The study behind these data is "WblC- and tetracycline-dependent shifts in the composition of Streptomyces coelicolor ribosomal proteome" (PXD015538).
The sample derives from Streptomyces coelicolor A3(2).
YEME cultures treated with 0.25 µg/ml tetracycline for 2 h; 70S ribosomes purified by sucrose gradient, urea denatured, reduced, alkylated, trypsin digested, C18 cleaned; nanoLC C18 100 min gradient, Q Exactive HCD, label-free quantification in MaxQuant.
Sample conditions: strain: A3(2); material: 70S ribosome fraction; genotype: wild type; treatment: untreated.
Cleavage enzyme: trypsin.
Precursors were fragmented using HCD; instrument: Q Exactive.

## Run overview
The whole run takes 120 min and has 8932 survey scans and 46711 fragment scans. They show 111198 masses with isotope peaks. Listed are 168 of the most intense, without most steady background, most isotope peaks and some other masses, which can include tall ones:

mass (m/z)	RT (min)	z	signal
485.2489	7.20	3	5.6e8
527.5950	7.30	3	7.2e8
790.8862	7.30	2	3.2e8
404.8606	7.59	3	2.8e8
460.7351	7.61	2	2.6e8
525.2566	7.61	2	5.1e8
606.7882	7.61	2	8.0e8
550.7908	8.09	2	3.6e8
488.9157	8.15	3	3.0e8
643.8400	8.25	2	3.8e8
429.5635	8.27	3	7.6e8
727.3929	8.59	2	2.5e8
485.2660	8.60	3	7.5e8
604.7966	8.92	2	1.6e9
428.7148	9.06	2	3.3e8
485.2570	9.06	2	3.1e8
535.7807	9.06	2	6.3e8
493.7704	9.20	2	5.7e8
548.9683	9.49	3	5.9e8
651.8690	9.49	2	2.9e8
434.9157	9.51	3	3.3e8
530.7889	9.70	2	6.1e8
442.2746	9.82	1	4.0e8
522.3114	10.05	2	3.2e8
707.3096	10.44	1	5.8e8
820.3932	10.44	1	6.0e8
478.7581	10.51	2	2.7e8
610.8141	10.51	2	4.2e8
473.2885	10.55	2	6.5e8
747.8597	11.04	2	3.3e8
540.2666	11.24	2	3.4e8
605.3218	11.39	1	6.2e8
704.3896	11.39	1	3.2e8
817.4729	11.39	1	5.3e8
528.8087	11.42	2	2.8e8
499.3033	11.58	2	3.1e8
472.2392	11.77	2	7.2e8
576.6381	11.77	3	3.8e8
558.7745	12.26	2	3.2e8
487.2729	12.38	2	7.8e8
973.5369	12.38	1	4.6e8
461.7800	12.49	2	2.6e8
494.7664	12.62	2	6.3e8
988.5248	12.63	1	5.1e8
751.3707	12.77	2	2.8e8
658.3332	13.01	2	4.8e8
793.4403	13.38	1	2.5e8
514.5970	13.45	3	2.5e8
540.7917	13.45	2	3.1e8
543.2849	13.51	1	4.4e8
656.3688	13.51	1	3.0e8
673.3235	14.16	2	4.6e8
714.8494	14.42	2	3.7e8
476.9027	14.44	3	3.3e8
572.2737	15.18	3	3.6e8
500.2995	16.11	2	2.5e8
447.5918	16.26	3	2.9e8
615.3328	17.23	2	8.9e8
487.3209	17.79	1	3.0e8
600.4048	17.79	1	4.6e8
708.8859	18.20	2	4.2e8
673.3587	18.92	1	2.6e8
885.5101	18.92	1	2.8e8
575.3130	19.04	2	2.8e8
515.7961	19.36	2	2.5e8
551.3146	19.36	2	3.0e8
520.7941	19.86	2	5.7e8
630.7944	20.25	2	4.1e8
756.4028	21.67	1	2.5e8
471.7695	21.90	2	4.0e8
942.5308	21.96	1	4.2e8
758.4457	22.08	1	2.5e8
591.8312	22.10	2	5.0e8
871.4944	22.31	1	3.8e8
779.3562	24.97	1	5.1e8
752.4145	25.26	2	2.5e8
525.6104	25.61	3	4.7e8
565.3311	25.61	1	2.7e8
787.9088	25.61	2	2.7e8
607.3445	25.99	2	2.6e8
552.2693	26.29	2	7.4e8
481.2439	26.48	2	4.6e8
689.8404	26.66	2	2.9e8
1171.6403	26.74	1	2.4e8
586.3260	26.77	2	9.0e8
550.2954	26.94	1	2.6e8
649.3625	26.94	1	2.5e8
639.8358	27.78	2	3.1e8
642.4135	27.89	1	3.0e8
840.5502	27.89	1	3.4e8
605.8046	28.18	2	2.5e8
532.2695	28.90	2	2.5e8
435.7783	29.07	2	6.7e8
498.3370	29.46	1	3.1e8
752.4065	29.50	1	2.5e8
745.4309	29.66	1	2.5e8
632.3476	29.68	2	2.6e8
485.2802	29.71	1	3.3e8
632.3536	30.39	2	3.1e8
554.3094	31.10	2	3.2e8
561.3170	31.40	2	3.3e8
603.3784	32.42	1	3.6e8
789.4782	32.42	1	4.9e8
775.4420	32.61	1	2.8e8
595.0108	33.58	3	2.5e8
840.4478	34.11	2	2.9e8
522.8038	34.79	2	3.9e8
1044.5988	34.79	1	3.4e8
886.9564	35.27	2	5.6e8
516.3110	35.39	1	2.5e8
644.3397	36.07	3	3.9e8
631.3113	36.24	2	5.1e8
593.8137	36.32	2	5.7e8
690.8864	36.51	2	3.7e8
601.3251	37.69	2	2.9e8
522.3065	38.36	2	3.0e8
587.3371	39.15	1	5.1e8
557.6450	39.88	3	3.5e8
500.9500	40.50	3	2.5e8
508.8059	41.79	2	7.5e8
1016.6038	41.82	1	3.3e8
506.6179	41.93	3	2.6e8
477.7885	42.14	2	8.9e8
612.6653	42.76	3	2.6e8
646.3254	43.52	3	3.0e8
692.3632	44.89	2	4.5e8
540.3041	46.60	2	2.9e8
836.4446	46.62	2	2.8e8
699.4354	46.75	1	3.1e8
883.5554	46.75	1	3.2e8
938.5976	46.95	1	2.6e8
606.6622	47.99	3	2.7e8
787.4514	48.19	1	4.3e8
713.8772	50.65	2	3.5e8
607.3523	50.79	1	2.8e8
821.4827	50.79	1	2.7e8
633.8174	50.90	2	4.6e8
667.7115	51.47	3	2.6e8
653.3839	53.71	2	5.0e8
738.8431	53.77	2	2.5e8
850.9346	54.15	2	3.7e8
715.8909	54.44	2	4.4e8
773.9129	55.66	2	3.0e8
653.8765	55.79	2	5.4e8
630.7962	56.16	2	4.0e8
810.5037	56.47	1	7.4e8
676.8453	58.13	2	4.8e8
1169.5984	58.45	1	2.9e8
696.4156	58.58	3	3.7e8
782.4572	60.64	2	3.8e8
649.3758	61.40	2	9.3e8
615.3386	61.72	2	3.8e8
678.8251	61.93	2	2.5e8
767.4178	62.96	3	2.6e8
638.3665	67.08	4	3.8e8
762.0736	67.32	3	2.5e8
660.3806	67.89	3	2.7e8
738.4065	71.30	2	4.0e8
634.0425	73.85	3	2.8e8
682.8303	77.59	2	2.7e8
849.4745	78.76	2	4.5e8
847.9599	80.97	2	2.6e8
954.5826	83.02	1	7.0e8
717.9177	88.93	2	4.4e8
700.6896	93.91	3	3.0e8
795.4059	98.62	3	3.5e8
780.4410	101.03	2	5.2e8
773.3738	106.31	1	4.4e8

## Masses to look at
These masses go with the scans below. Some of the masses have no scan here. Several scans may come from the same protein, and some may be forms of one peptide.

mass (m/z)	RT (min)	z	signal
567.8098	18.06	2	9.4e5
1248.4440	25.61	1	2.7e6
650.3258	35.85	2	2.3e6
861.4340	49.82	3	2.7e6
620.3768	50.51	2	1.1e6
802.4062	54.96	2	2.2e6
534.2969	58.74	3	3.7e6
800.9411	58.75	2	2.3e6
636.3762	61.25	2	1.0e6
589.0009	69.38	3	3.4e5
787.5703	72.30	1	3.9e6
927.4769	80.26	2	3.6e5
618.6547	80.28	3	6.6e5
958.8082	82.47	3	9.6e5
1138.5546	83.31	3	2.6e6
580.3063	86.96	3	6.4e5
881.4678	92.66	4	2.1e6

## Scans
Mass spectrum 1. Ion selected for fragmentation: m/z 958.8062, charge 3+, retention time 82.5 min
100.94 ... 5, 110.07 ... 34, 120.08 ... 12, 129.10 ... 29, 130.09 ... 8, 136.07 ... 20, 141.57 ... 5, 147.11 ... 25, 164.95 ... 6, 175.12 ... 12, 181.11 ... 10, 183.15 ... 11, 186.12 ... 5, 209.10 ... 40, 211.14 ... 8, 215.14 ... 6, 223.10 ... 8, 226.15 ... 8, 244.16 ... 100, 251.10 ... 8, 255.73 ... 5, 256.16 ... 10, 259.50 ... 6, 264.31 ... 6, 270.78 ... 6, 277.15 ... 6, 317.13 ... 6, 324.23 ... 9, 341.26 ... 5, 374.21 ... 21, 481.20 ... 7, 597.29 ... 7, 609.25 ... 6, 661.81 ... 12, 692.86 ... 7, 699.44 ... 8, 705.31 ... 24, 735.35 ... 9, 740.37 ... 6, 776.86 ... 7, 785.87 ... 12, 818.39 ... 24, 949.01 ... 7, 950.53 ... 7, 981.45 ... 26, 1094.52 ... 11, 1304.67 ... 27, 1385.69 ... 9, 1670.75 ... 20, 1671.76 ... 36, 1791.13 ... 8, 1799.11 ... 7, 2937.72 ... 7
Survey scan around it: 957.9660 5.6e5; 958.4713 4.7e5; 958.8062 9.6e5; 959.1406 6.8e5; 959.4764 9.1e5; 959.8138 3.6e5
Marked peaks: 110.07 -> imm H, 120.08 -> imm F, 136.07 -> imm Y, 175.12 -> y1, 181.11 -> a2, 183.15 -> internal-PL-CO, 209.10 -> b2, 211.14 -> internal-PL, 277.15 -> internal-LY, 324.23 -> internal-PLL, 374.21 -> y3, 597.29 -> b11^2, 661.81 -> b12^2, 705.31 -> y6, 735.35 -> b13^2, 776.86 -> b14-H2O^2, 785.87 -> b14^2, 818.39 -> y7, 981.45 -> y8, 1304.67 -> y11
Call: HAVVIDRETGDEFTPLLYLSEDQAR
Probability correct: 0.90
Lower-ranked matches: none found

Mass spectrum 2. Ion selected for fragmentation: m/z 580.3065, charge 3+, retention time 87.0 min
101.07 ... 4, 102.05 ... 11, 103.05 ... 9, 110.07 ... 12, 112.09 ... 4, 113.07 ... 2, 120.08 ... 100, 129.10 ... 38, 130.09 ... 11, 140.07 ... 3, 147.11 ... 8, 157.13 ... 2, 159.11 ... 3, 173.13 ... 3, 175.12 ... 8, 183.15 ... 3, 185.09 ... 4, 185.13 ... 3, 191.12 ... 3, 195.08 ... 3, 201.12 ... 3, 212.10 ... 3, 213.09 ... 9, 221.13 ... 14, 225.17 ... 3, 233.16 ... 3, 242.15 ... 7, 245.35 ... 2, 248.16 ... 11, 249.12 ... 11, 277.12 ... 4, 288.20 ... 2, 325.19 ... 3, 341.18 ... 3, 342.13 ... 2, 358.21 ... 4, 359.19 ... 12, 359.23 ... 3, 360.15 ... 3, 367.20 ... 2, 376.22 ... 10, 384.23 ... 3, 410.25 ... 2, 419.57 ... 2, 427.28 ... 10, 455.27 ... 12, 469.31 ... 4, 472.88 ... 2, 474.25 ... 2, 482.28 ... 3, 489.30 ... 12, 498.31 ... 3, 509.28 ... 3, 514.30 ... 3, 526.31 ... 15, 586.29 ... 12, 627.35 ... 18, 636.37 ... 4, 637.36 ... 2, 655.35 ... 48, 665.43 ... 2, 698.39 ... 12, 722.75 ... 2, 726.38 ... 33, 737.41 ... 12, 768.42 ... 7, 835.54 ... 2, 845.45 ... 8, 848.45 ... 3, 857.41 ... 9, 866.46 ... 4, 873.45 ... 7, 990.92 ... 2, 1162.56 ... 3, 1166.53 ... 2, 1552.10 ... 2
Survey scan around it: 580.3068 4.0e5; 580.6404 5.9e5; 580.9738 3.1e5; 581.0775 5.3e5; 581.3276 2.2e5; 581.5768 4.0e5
Marked peaks: 101.07 -> imm Q, 102.05 -> imm E, 112.09 -> imm R-NH3, 120.08 -> imm F, 129.10 -> y1-H2O, 130.09 -> y1-NH3, 147.11 -> y1, 221.13 -> internal-TF-CO, 242.15 -> internal-LQ, 248.16 -> y2, 249.12 -> internal-TF, 277.12 -> internal-FE, 358.21 -> y3-H2O, 376.22 -> y3, 384.23 -> b3, 427.28 -> a4, 455.27 -> b4, 489.30 -> y4, 498.31 -> a5, 509.28 -> b5-NH3, 526.31 -> b5, 627.35 -> a6, 636.37 -> y5, 655.35 -> b6, 698.39 -> a7, 726.38 -> b7, 737.41 -> y6, 866.46 -> y7, 873.45 -> b8
Call: RLNAAEAFETFLQTK
Probability correct: 0.99
Lower-ranked matches: none found

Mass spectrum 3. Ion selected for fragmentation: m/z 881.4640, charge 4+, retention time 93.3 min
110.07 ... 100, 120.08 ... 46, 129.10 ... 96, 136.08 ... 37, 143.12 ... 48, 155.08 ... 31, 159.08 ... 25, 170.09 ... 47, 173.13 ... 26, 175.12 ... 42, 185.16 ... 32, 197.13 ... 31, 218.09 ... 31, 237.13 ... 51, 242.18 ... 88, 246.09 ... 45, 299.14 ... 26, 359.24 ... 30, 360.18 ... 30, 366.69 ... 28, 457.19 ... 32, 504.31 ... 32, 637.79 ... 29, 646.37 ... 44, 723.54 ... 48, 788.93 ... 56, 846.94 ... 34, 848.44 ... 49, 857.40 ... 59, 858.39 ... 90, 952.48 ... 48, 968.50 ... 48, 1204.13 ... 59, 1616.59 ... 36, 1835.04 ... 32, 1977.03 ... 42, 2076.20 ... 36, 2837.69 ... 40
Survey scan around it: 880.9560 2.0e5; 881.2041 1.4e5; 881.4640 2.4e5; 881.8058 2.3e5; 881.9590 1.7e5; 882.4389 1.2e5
Marked peaks: -
Call: not identified

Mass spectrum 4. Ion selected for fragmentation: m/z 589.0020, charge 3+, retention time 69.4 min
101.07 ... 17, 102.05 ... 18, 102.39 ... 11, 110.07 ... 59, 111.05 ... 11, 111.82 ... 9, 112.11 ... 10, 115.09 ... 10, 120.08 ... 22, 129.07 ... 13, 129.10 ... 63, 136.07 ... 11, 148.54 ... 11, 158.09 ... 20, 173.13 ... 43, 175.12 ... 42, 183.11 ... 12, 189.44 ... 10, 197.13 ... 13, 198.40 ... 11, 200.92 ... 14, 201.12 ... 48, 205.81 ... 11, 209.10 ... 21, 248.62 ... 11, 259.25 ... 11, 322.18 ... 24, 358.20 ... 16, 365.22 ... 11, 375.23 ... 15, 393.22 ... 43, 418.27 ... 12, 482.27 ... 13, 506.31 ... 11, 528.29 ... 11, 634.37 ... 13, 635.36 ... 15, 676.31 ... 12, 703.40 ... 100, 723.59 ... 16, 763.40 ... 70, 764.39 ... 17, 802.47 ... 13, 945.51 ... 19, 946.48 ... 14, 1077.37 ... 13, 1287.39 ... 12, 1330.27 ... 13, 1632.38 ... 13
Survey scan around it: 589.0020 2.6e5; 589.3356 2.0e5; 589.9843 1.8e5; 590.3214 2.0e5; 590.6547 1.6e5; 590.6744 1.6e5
Marked peaks: 101.07 -> imm Q, 102.05 -> imm E, 110.07 -> imm H, 129.07 -> internal-GA, 158.09 -> y1-NH3, 173.13 -> internal-VT-CO, 175.12 -> y1, 183.11 -> internal-VT-H2O, 201.12 -> internal-VT, 209.10 -> internal-AH, 322.18 -> b3, 358.20 -> y3-NH3, 375.23 -> y3, 393.22 -> b4, 482.27 -> b10^2, 506.31 -> b5, 634.37 -> b7, 703.40 -> y6, 763.40 -> b8, 802.47 -> y7, 945.51 -> b10-H2O
Call: LAHALGAEVTVLSQSLR
Probability correct: 0.99
Lower-ranked matches: none found

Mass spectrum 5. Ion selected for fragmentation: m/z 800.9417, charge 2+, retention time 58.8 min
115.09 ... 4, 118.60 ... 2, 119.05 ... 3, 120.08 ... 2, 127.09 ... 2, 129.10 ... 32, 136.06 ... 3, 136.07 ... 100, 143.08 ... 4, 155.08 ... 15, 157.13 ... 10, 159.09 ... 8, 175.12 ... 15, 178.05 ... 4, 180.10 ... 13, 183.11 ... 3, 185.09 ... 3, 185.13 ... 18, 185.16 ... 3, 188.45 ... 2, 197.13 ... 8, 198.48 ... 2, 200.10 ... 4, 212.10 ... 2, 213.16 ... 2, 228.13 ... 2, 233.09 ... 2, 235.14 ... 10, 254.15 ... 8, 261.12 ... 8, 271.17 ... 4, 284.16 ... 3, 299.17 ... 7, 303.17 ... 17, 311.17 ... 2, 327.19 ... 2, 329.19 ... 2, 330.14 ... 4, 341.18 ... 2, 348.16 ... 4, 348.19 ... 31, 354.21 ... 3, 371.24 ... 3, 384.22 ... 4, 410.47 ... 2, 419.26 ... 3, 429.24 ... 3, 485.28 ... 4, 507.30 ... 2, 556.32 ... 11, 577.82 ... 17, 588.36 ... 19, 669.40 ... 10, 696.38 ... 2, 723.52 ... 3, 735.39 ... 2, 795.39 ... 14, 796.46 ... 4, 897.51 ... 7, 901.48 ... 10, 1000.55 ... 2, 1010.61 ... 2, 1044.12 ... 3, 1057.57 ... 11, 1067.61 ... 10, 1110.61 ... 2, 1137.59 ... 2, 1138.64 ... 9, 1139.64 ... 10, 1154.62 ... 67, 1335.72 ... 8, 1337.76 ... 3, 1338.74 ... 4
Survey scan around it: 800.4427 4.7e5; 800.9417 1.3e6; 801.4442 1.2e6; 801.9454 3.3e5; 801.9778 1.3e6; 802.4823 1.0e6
Marked peaks: 127.09 -> internal-PG-CO, 136.07 -> imm Y, 155.08 -> internal-PG, 157.13 -> a2, 159.09 -> imm W, 175.12 -> y1, 185.13 -> b2, 197.13 -> internal-VP, 254.15 -> internal-VPG, 341.18 -> internal-PDK, 348.19 -> b3, 429.24 -> b4-H2O, 577.82 -> y10^2, 588.36 -> y4, 735.39 -> y13-H2O^2, 901.48 -> y7, 1000.55 -> y8, 1057.57 -> y9, 1137.59 -> y10-NH3, 1154.62 -> y10
Call: LAYVPGVTPDKWVR
Probability correct: 0.99
Lower-ranked matches: none found

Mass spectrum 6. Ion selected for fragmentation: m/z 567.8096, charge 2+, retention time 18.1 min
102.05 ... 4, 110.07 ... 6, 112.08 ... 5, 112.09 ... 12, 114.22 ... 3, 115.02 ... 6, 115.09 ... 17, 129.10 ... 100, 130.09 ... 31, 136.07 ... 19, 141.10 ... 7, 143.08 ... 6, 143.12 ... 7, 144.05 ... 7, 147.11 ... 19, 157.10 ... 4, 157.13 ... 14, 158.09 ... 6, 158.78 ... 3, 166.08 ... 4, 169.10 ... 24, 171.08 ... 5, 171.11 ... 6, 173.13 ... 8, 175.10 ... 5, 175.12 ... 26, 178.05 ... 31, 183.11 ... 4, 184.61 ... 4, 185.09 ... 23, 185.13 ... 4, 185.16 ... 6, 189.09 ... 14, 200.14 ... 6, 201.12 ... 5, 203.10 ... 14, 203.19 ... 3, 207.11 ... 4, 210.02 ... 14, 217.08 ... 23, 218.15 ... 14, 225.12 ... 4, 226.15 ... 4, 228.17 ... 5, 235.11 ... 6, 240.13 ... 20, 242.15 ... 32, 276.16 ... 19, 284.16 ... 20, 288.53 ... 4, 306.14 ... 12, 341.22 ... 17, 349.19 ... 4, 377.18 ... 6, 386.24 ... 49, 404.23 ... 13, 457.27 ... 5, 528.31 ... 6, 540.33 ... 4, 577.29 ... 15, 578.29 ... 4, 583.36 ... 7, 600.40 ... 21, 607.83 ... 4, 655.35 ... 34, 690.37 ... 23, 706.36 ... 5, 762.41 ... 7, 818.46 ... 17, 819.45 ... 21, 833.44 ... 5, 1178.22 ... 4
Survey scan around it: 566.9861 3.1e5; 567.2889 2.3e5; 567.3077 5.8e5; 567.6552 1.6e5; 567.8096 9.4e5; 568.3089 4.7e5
Marked peaks: 129.10 -> y1-H2O, 130.09 -> y1-NH3, 136.07 -> imm Y, 147.11 -> y1, 175.10 -> a2, 185.09 -> b2-H2O, 200.14 -> y2-H2O, 201.12 -> y2-NH3, 203.10 -> b2, 218.15 -> y2, 240.13 -> internal-AAP, 242.15 -> internal-VAA, 284.16 -> b3-H2O, 306.14 -> internal-AAY, 377.18 -> internal-AAYA, 386.24 -> y4, 457.27 -> y5, 528.31 -> y6, 762.41 -> y8
Call: TTVAAYAAPAAK
Probability correct: 0.99
Lower-ranked matches: none found

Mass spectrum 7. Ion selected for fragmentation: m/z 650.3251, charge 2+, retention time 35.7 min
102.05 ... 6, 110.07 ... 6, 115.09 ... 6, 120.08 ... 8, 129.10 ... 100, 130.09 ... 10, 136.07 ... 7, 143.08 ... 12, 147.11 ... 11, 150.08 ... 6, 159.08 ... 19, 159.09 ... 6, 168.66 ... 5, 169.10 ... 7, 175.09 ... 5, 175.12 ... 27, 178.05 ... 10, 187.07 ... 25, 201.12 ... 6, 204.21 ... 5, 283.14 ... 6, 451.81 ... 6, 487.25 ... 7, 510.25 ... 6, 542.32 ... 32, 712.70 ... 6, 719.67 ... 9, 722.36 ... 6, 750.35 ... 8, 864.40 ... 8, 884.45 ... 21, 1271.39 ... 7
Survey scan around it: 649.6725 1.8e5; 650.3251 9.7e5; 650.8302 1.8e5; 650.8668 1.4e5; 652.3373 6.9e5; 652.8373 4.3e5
Marked peaks: -
Call: unidentified

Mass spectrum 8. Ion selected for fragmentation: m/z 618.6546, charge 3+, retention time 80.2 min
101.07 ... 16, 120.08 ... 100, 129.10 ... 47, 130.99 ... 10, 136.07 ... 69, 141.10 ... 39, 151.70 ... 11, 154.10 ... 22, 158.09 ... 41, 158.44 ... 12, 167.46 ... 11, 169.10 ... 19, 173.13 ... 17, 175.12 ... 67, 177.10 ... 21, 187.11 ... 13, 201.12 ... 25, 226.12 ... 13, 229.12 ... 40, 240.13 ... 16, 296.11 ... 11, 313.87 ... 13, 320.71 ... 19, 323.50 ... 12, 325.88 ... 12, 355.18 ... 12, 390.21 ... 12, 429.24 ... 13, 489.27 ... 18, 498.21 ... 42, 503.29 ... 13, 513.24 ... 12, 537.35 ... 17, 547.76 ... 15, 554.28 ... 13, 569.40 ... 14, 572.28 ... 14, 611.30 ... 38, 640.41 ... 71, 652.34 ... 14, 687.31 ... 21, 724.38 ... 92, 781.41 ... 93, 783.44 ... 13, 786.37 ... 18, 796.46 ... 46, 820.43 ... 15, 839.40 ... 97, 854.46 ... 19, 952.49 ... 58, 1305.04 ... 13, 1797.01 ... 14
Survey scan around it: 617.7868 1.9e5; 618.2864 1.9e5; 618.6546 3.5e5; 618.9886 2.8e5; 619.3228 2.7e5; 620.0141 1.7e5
Marked peaks: 101.07 -> a1, 120.08 -> imm F, 136.07 -> imm Y, 158.09 -> y1-NH3, 175.12 -> y1, 201.12 -> internal-ID-CO, 229.12 -> internal-ID, 390.21 -> internal-FNK, 498.21 -> y3, 572.28 -> b5-NH3, 611.30 -> y4, 687.31 -> b6-NH3, 724.38 -> y5, 786.37 -> b7-NH3, 839.40 -> y6, 952.49 -> y7
Call: QAFNKDVVIDLIC(cam)YR
Probability correct: 0.90
Lower-ranked matches: none found

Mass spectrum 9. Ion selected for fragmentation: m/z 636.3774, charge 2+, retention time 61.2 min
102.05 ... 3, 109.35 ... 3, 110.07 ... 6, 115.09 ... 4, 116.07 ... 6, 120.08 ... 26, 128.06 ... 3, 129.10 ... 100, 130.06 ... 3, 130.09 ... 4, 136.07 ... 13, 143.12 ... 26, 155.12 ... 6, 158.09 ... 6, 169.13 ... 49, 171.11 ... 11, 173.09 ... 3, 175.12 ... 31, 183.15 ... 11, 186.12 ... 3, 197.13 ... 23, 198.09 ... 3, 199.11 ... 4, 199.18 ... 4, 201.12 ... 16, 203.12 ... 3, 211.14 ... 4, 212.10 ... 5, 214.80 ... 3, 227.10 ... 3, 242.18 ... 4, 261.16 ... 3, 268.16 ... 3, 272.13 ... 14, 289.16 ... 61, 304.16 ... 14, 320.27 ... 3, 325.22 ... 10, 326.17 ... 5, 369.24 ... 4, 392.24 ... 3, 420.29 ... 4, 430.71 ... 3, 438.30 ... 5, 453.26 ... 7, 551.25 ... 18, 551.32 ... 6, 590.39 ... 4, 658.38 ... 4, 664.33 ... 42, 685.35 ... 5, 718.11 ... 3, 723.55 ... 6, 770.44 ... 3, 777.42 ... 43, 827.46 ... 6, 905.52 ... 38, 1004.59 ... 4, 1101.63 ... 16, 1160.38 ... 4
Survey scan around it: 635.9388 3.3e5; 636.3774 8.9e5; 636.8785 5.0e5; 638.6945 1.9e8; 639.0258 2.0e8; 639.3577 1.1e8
Marked peaks: 120.08 -> imm F, 143.12 -> a2, 158.09 -> y1-NH3, 169.13 -> internal-VP-CO, 171.11 -> b2, 175.12 -> y1, 197.13 -> internal-VP, 242.18 -> internal-KL, 261.16 -> internal-LF, 268.16 -> b3, 272.13 -> y2-NH3, 289.16 -> y2, 325.22 -> internal-PVK, 438.30 -> internal-PVKL, 453.26 -> y7^2, 551.25 -> y4, 551.32 -> y9^2, 590.39 -> b6-H2O, 664.33 -> y5, 777.42 -> y6, 905.52 -> y7, 1004.59 -> y8, 1101.63 -> y9
Call: AVPVKLLFDNR
Probability correct: 0.90
Lower-ranked matches: none found

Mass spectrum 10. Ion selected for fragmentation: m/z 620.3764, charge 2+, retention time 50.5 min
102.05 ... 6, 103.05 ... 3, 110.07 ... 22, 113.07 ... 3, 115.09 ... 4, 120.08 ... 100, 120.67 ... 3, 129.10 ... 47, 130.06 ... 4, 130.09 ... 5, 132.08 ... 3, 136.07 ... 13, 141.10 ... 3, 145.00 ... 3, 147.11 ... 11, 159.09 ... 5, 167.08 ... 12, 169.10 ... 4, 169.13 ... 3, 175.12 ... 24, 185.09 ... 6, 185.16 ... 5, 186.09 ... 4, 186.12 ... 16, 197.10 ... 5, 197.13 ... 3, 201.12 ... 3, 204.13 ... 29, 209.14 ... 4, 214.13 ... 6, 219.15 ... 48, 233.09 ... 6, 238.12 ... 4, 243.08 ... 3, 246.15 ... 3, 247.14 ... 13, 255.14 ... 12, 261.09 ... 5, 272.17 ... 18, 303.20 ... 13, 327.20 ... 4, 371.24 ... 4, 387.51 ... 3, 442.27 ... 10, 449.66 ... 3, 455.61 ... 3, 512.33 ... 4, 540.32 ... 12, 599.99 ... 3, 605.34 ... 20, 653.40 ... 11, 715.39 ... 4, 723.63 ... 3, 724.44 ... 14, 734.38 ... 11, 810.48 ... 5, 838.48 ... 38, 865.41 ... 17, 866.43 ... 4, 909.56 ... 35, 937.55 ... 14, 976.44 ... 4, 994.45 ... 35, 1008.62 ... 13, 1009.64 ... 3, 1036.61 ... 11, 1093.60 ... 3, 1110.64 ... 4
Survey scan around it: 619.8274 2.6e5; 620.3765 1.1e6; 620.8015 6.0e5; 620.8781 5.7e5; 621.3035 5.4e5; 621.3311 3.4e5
Marked peaks: 129.10 -> y1-H2O, 130.09 -> y1-NH3, 147.11 -> y1, 186.12 -> y2-H2O, 197.10 -> b2-NH3, 204.13 -> y2, 214.13 -> b2, 303.20 -> y3, 327.20 -> b6^2, 512.33 -> a5, 540.32 -> b5, 653.40 -> b6, 724.44 -> b7, 810.48 -> a8, 838.48 -> b8, 909.56 -> a9, 937.55 -> b9, 1008.62 -> a10, 1036.61 -> b10
Call: GRLNVLANVVGK
Probability correct: 0.99
Lower-ranked matches: none found

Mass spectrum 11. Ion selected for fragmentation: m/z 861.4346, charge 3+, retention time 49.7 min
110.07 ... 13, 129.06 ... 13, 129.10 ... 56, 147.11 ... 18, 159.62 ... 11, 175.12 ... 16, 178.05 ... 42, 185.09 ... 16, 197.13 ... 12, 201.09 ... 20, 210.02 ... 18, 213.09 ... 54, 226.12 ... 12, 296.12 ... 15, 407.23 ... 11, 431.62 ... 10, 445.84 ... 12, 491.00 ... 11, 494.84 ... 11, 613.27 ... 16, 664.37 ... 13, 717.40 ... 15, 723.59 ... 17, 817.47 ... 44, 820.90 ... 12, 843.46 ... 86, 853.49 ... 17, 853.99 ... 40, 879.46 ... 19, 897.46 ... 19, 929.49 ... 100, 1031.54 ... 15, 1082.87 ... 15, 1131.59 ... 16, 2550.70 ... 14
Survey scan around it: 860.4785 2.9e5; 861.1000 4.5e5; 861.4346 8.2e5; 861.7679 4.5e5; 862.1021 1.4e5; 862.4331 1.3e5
Marked peaks: -
Call: no reliable match

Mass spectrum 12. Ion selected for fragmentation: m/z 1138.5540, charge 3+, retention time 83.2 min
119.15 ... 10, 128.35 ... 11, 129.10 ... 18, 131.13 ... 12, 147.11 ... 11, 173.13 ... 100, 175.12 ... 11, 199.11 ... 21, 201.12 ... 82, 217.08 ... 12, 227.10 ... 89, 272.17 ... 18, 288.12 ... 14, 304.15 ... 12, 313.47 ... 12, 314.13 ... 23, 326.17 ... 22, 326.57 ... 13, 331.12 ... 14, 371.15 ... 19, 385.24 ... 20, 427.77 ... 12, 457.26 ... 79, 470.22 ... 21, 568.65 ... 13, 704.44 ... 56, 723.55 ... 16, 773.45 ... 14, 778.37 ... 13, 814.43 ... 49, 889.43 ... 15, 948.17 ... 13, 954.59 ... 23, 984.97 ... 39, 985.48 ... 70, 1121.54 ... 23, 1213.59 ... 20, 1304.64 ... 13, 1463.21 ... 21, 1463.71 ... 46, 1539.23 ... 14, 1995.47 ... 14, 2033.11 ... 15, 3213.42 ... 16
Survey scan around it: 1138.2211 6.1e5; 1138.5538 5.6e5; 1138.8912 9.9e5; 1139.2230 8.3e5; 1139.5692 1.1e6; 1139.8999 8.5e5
Marked peaks: 173.13 -> a2, 175.12 -> y1, 201.12 -> b2, 288.12 -> internal-TDA, 314.13 -> internal-PES, 470.22 -> b5-H2O, 704.44 -> y6, 814.43 -> y14^2, 1121.54 -> y19^2, 1213.59 -> y21^2, 1463.21 -> y26^2, 1463.71 -> y26^2 M+1
Call: TVTDAPESSVALSWPEDAHTDRVEDFIGIVR picked at isotope +1
Probability correct: 0.60
Lower-ranked matches: none found

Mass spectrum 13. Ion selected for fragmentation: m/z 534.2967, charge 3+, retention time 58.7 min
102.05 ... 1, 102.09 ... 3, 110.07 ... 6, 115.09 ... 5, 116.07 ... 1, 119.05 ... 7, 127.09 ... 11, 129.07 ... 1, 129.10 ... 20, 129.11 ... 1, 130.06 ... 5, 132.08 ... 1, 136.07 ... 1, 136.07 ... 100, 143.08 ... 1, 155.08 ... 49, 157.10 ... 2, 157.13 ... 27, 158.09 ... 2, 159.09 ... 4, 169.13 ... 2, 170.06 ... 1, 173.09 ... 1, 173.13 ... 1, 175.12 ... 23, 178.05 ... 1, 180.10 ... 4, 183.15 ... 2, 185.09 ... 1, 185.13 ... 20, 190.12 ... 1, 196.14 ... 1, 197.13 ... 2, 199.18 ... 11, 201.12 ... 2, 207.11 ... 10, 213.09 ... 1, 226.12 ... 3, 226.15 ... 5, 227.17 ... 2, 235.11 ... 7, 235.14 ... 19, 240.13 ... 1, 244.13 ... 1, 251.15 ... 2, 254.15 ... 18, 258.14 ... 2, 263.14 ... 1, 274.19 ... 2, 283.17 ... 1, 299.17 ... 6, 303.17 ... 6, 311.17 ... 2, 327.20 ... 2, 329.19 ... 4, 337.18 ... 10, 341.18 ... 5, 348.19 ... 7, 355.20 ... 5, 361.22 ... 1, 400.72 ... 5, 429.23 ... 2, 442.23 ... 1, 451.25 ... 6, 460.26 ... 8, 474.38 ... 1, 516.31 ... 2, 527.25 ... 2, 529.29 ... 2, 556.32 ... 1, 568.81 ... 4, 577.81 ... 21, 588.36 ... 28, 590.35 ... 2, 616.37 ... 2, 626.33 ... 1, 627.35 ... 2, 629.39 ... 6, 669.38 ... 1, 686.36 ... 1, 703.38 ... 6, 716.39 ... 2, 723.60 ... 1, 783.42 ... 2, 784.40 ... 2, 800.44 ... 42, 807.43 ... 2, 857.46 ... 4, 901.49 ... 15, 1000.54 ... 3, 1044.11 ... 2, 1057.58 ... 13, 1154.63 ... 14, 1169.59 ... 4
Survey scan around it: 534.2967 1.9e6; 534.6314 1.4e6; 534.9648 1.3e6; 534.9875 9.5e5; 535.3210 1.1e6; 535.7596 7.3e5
The same neutral mass as scan 5, in a different charge state and at about the same time. The peaks in common include that scan's b3, y1, y4, y7, y8, y9, y10 and y10^2.
Marked peaks: 127.09 -> internal-PG-CO, 129.10 -> internal-GV-CO, 136.07 -> imm Y, 155.08 -> internal-PG, 157.10 -> internal-GV, 157.13 -> a2, 158.09 -> y1-NH3, 159.09 -> imm W, 169.13 -> internal-VP-CO, 173.13 -> internal-VT-CO, 175.12 -> y1, 185.09 -> internal-PD-CO, 185.13 -> b2, 197.13 -> internal-VP, 201.12 -> internal-VT, 207.11 -> internal-AY-CO, 213.09 -> internal-PD, 235.11 -> internal-AY, 235.14 -> internal-YV-CO, 240.13 -> internal-GVT-H2O, 244.13 -> internal-DK, 254.15 -> internal-VPG, 258.14 -> internal-GVT, 263.14 -> internal-YV, 274.19 -> y2, 341.18 -> internal-PDK, 348.19 -> b3, 355.20 -> internal-PGVT, 400.72 -> y6^2, 442.23 -> y7-H2O^2, 451.25 -> y7^2, 460.26 -> y3, 527.25 -> internal-PDKW, 529.29 -> y9^2, 568.81 -> y10-H2O^2, 577.81 -> y10^2, 588.36 -> y4, 626.33 -> internal-PDKWV, 627.35 -> y11^2, 686.36 -> y5-NH3, 703.38 -> y5, 783.42 -> y6-NH3, 800.44 -> y6, 901.49 -> y7, 1000.54 -> y8, 1057.58 -> y9, 1154.63 -> y10
Call: LAYVPGVTPDKWVR
Probability correct: 0.99
Lower-ranked matches: none found

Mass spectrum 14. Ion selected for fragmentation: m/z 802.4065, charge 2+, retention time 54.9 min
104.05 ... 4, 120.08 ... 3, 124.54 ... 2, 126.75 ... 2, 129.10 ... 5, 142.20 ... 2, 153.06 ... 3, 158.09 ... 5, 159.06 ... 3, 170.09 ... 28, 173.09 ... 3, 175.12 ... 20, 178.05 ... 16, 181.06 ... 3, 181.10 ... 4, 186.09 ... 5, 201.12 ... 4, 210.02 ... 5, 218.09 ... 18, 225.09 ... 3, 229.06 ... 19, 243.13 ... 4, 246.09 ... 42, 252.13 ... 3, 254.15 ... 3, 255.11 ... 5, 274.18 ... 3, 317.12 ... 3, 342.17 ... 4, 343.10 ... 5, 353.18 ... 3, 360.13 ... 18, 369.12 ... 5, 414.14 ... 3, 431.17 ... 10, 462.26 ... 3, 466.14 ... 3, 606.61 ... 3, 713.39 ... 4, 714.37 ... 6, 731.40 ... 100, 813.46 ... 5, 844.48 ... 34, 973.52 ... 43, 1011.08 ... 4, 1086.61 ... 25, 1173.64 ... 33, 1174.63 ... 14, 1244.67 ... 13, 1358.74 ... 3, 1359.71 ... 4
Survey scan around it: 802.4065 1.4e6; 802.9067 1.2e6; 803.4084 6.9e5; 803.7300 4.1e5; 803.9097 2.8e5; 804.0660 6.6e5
Marked peaks: 104.05 -> imm M, 158.09 -> y1-NH3, 173.09 -> internal-TA, 175.12 -> y1, 186.09 -> internal-NA, 201.12 -> internal-SL, 218.09 -> a2, 229.06 -> b2-NH3, 243.13 -> internal-LE, 246.09 -> b2, 274.18 -> y2, 317.12 -> internal-MNA, 343.10 -> b3-NH3, 360.13 -> b3, 414.14 -> b4-NH3, 431.17 -> b4, 462.26 -> y4, 713.39 -> y7-H2O, 714.37 -> y7-NH3, 731.40 -> y7, 844.48 -> y8, 973.52 -> y9, 1086.61 -> y10, 1173.64 -> y11, 1244.67 -> y12
Call: NMNASLELPTATSVR
Probability correct: 0.99
Lower-ranked matches: none found

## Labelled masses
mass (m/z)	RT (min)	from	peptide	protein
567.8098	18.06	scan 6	TTVAAYAAPAAK	alcohol dehydrogenase (NADP(+)) (Q9EWF1)
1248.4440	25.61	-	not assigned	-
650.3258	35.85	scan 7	not assigned	-
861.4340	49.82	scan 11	not assigned	-
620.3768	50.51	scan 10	GRLNVLANVVGK	Multifunctional 2-oxoglutarate metabolism enzyme (Q9FBR4)
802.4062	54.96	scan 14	NMNASLELPTATSVR	Multifunctional 2-oxoglutarate metabolism enzyme (Q9FBR4)
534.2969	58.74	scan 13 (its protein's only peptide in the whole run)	LAYVPGVTPDKWVR	Regulatory protein (Q9EX04) (rests on one peptide)
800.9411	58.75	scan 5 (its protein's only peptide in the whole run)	LAYVPGVTPDKWVR	Regulatory protein (Q9EX04) (rests on one peptide)
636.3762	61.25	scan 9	AVPVKLLFDNR	Multifunctional 2-oxoglutarate metabolism enzyme (Q9FBR4)
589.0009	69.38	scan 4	LAHALGAEVTVLSQSLR	alcohol dehydrogenase (NADP(+)) (Q9EWF1)
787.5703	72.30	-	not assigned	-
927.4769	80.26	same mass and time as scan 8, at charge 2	QAFNKDVVIDLIC(cam)YR	Multifunctional 2-oxoglutarate metabolism enzyme (Q9FBR4)
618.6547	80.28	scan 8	QAFNKDVVIDLIC(cam)YR	Multifunctional 2-oxoglutarate metabolism enzyme (Q9FBR4)
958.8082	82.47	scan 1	HAVVIDRETGDEFTPLLYLSEDQAR	Multifunctional 2-oxoglutarate metabolism enzyme (Q9FBR4)
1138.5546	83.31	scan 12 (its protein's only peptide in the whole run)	TVTDAPESSVALSWPEDAHTDRVEDFIGIVR picked at isotope +1 (uncertain)	Regulatory protein (Q9EX04), if the peptide is right (rests on one peptide)
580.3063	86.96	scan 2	RLNAAEAFETFLQTK	Multifunctional 2-oxoglutarate metabolism enzyme (Q9FBR4)
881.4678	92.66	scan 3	not assigned	-

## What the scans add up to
- Scans 1, 2, 8, 9, 10 and 14: 6 peptides of Multifunctional 2-oxoglutarate metabolism enzyme (SCO5281, Q9FBR4). These scans cover residues 168-193, 539-553, 595-606, 778-792 and 960-984 of its 1272 residues.
- Scans 4 and 6: 2 peptides of alcohol dehydrogenase (NADP(+)) (SCO4945, Q9EWF1). These scans cover residues 2-13 and 193-209 of its 346 residues.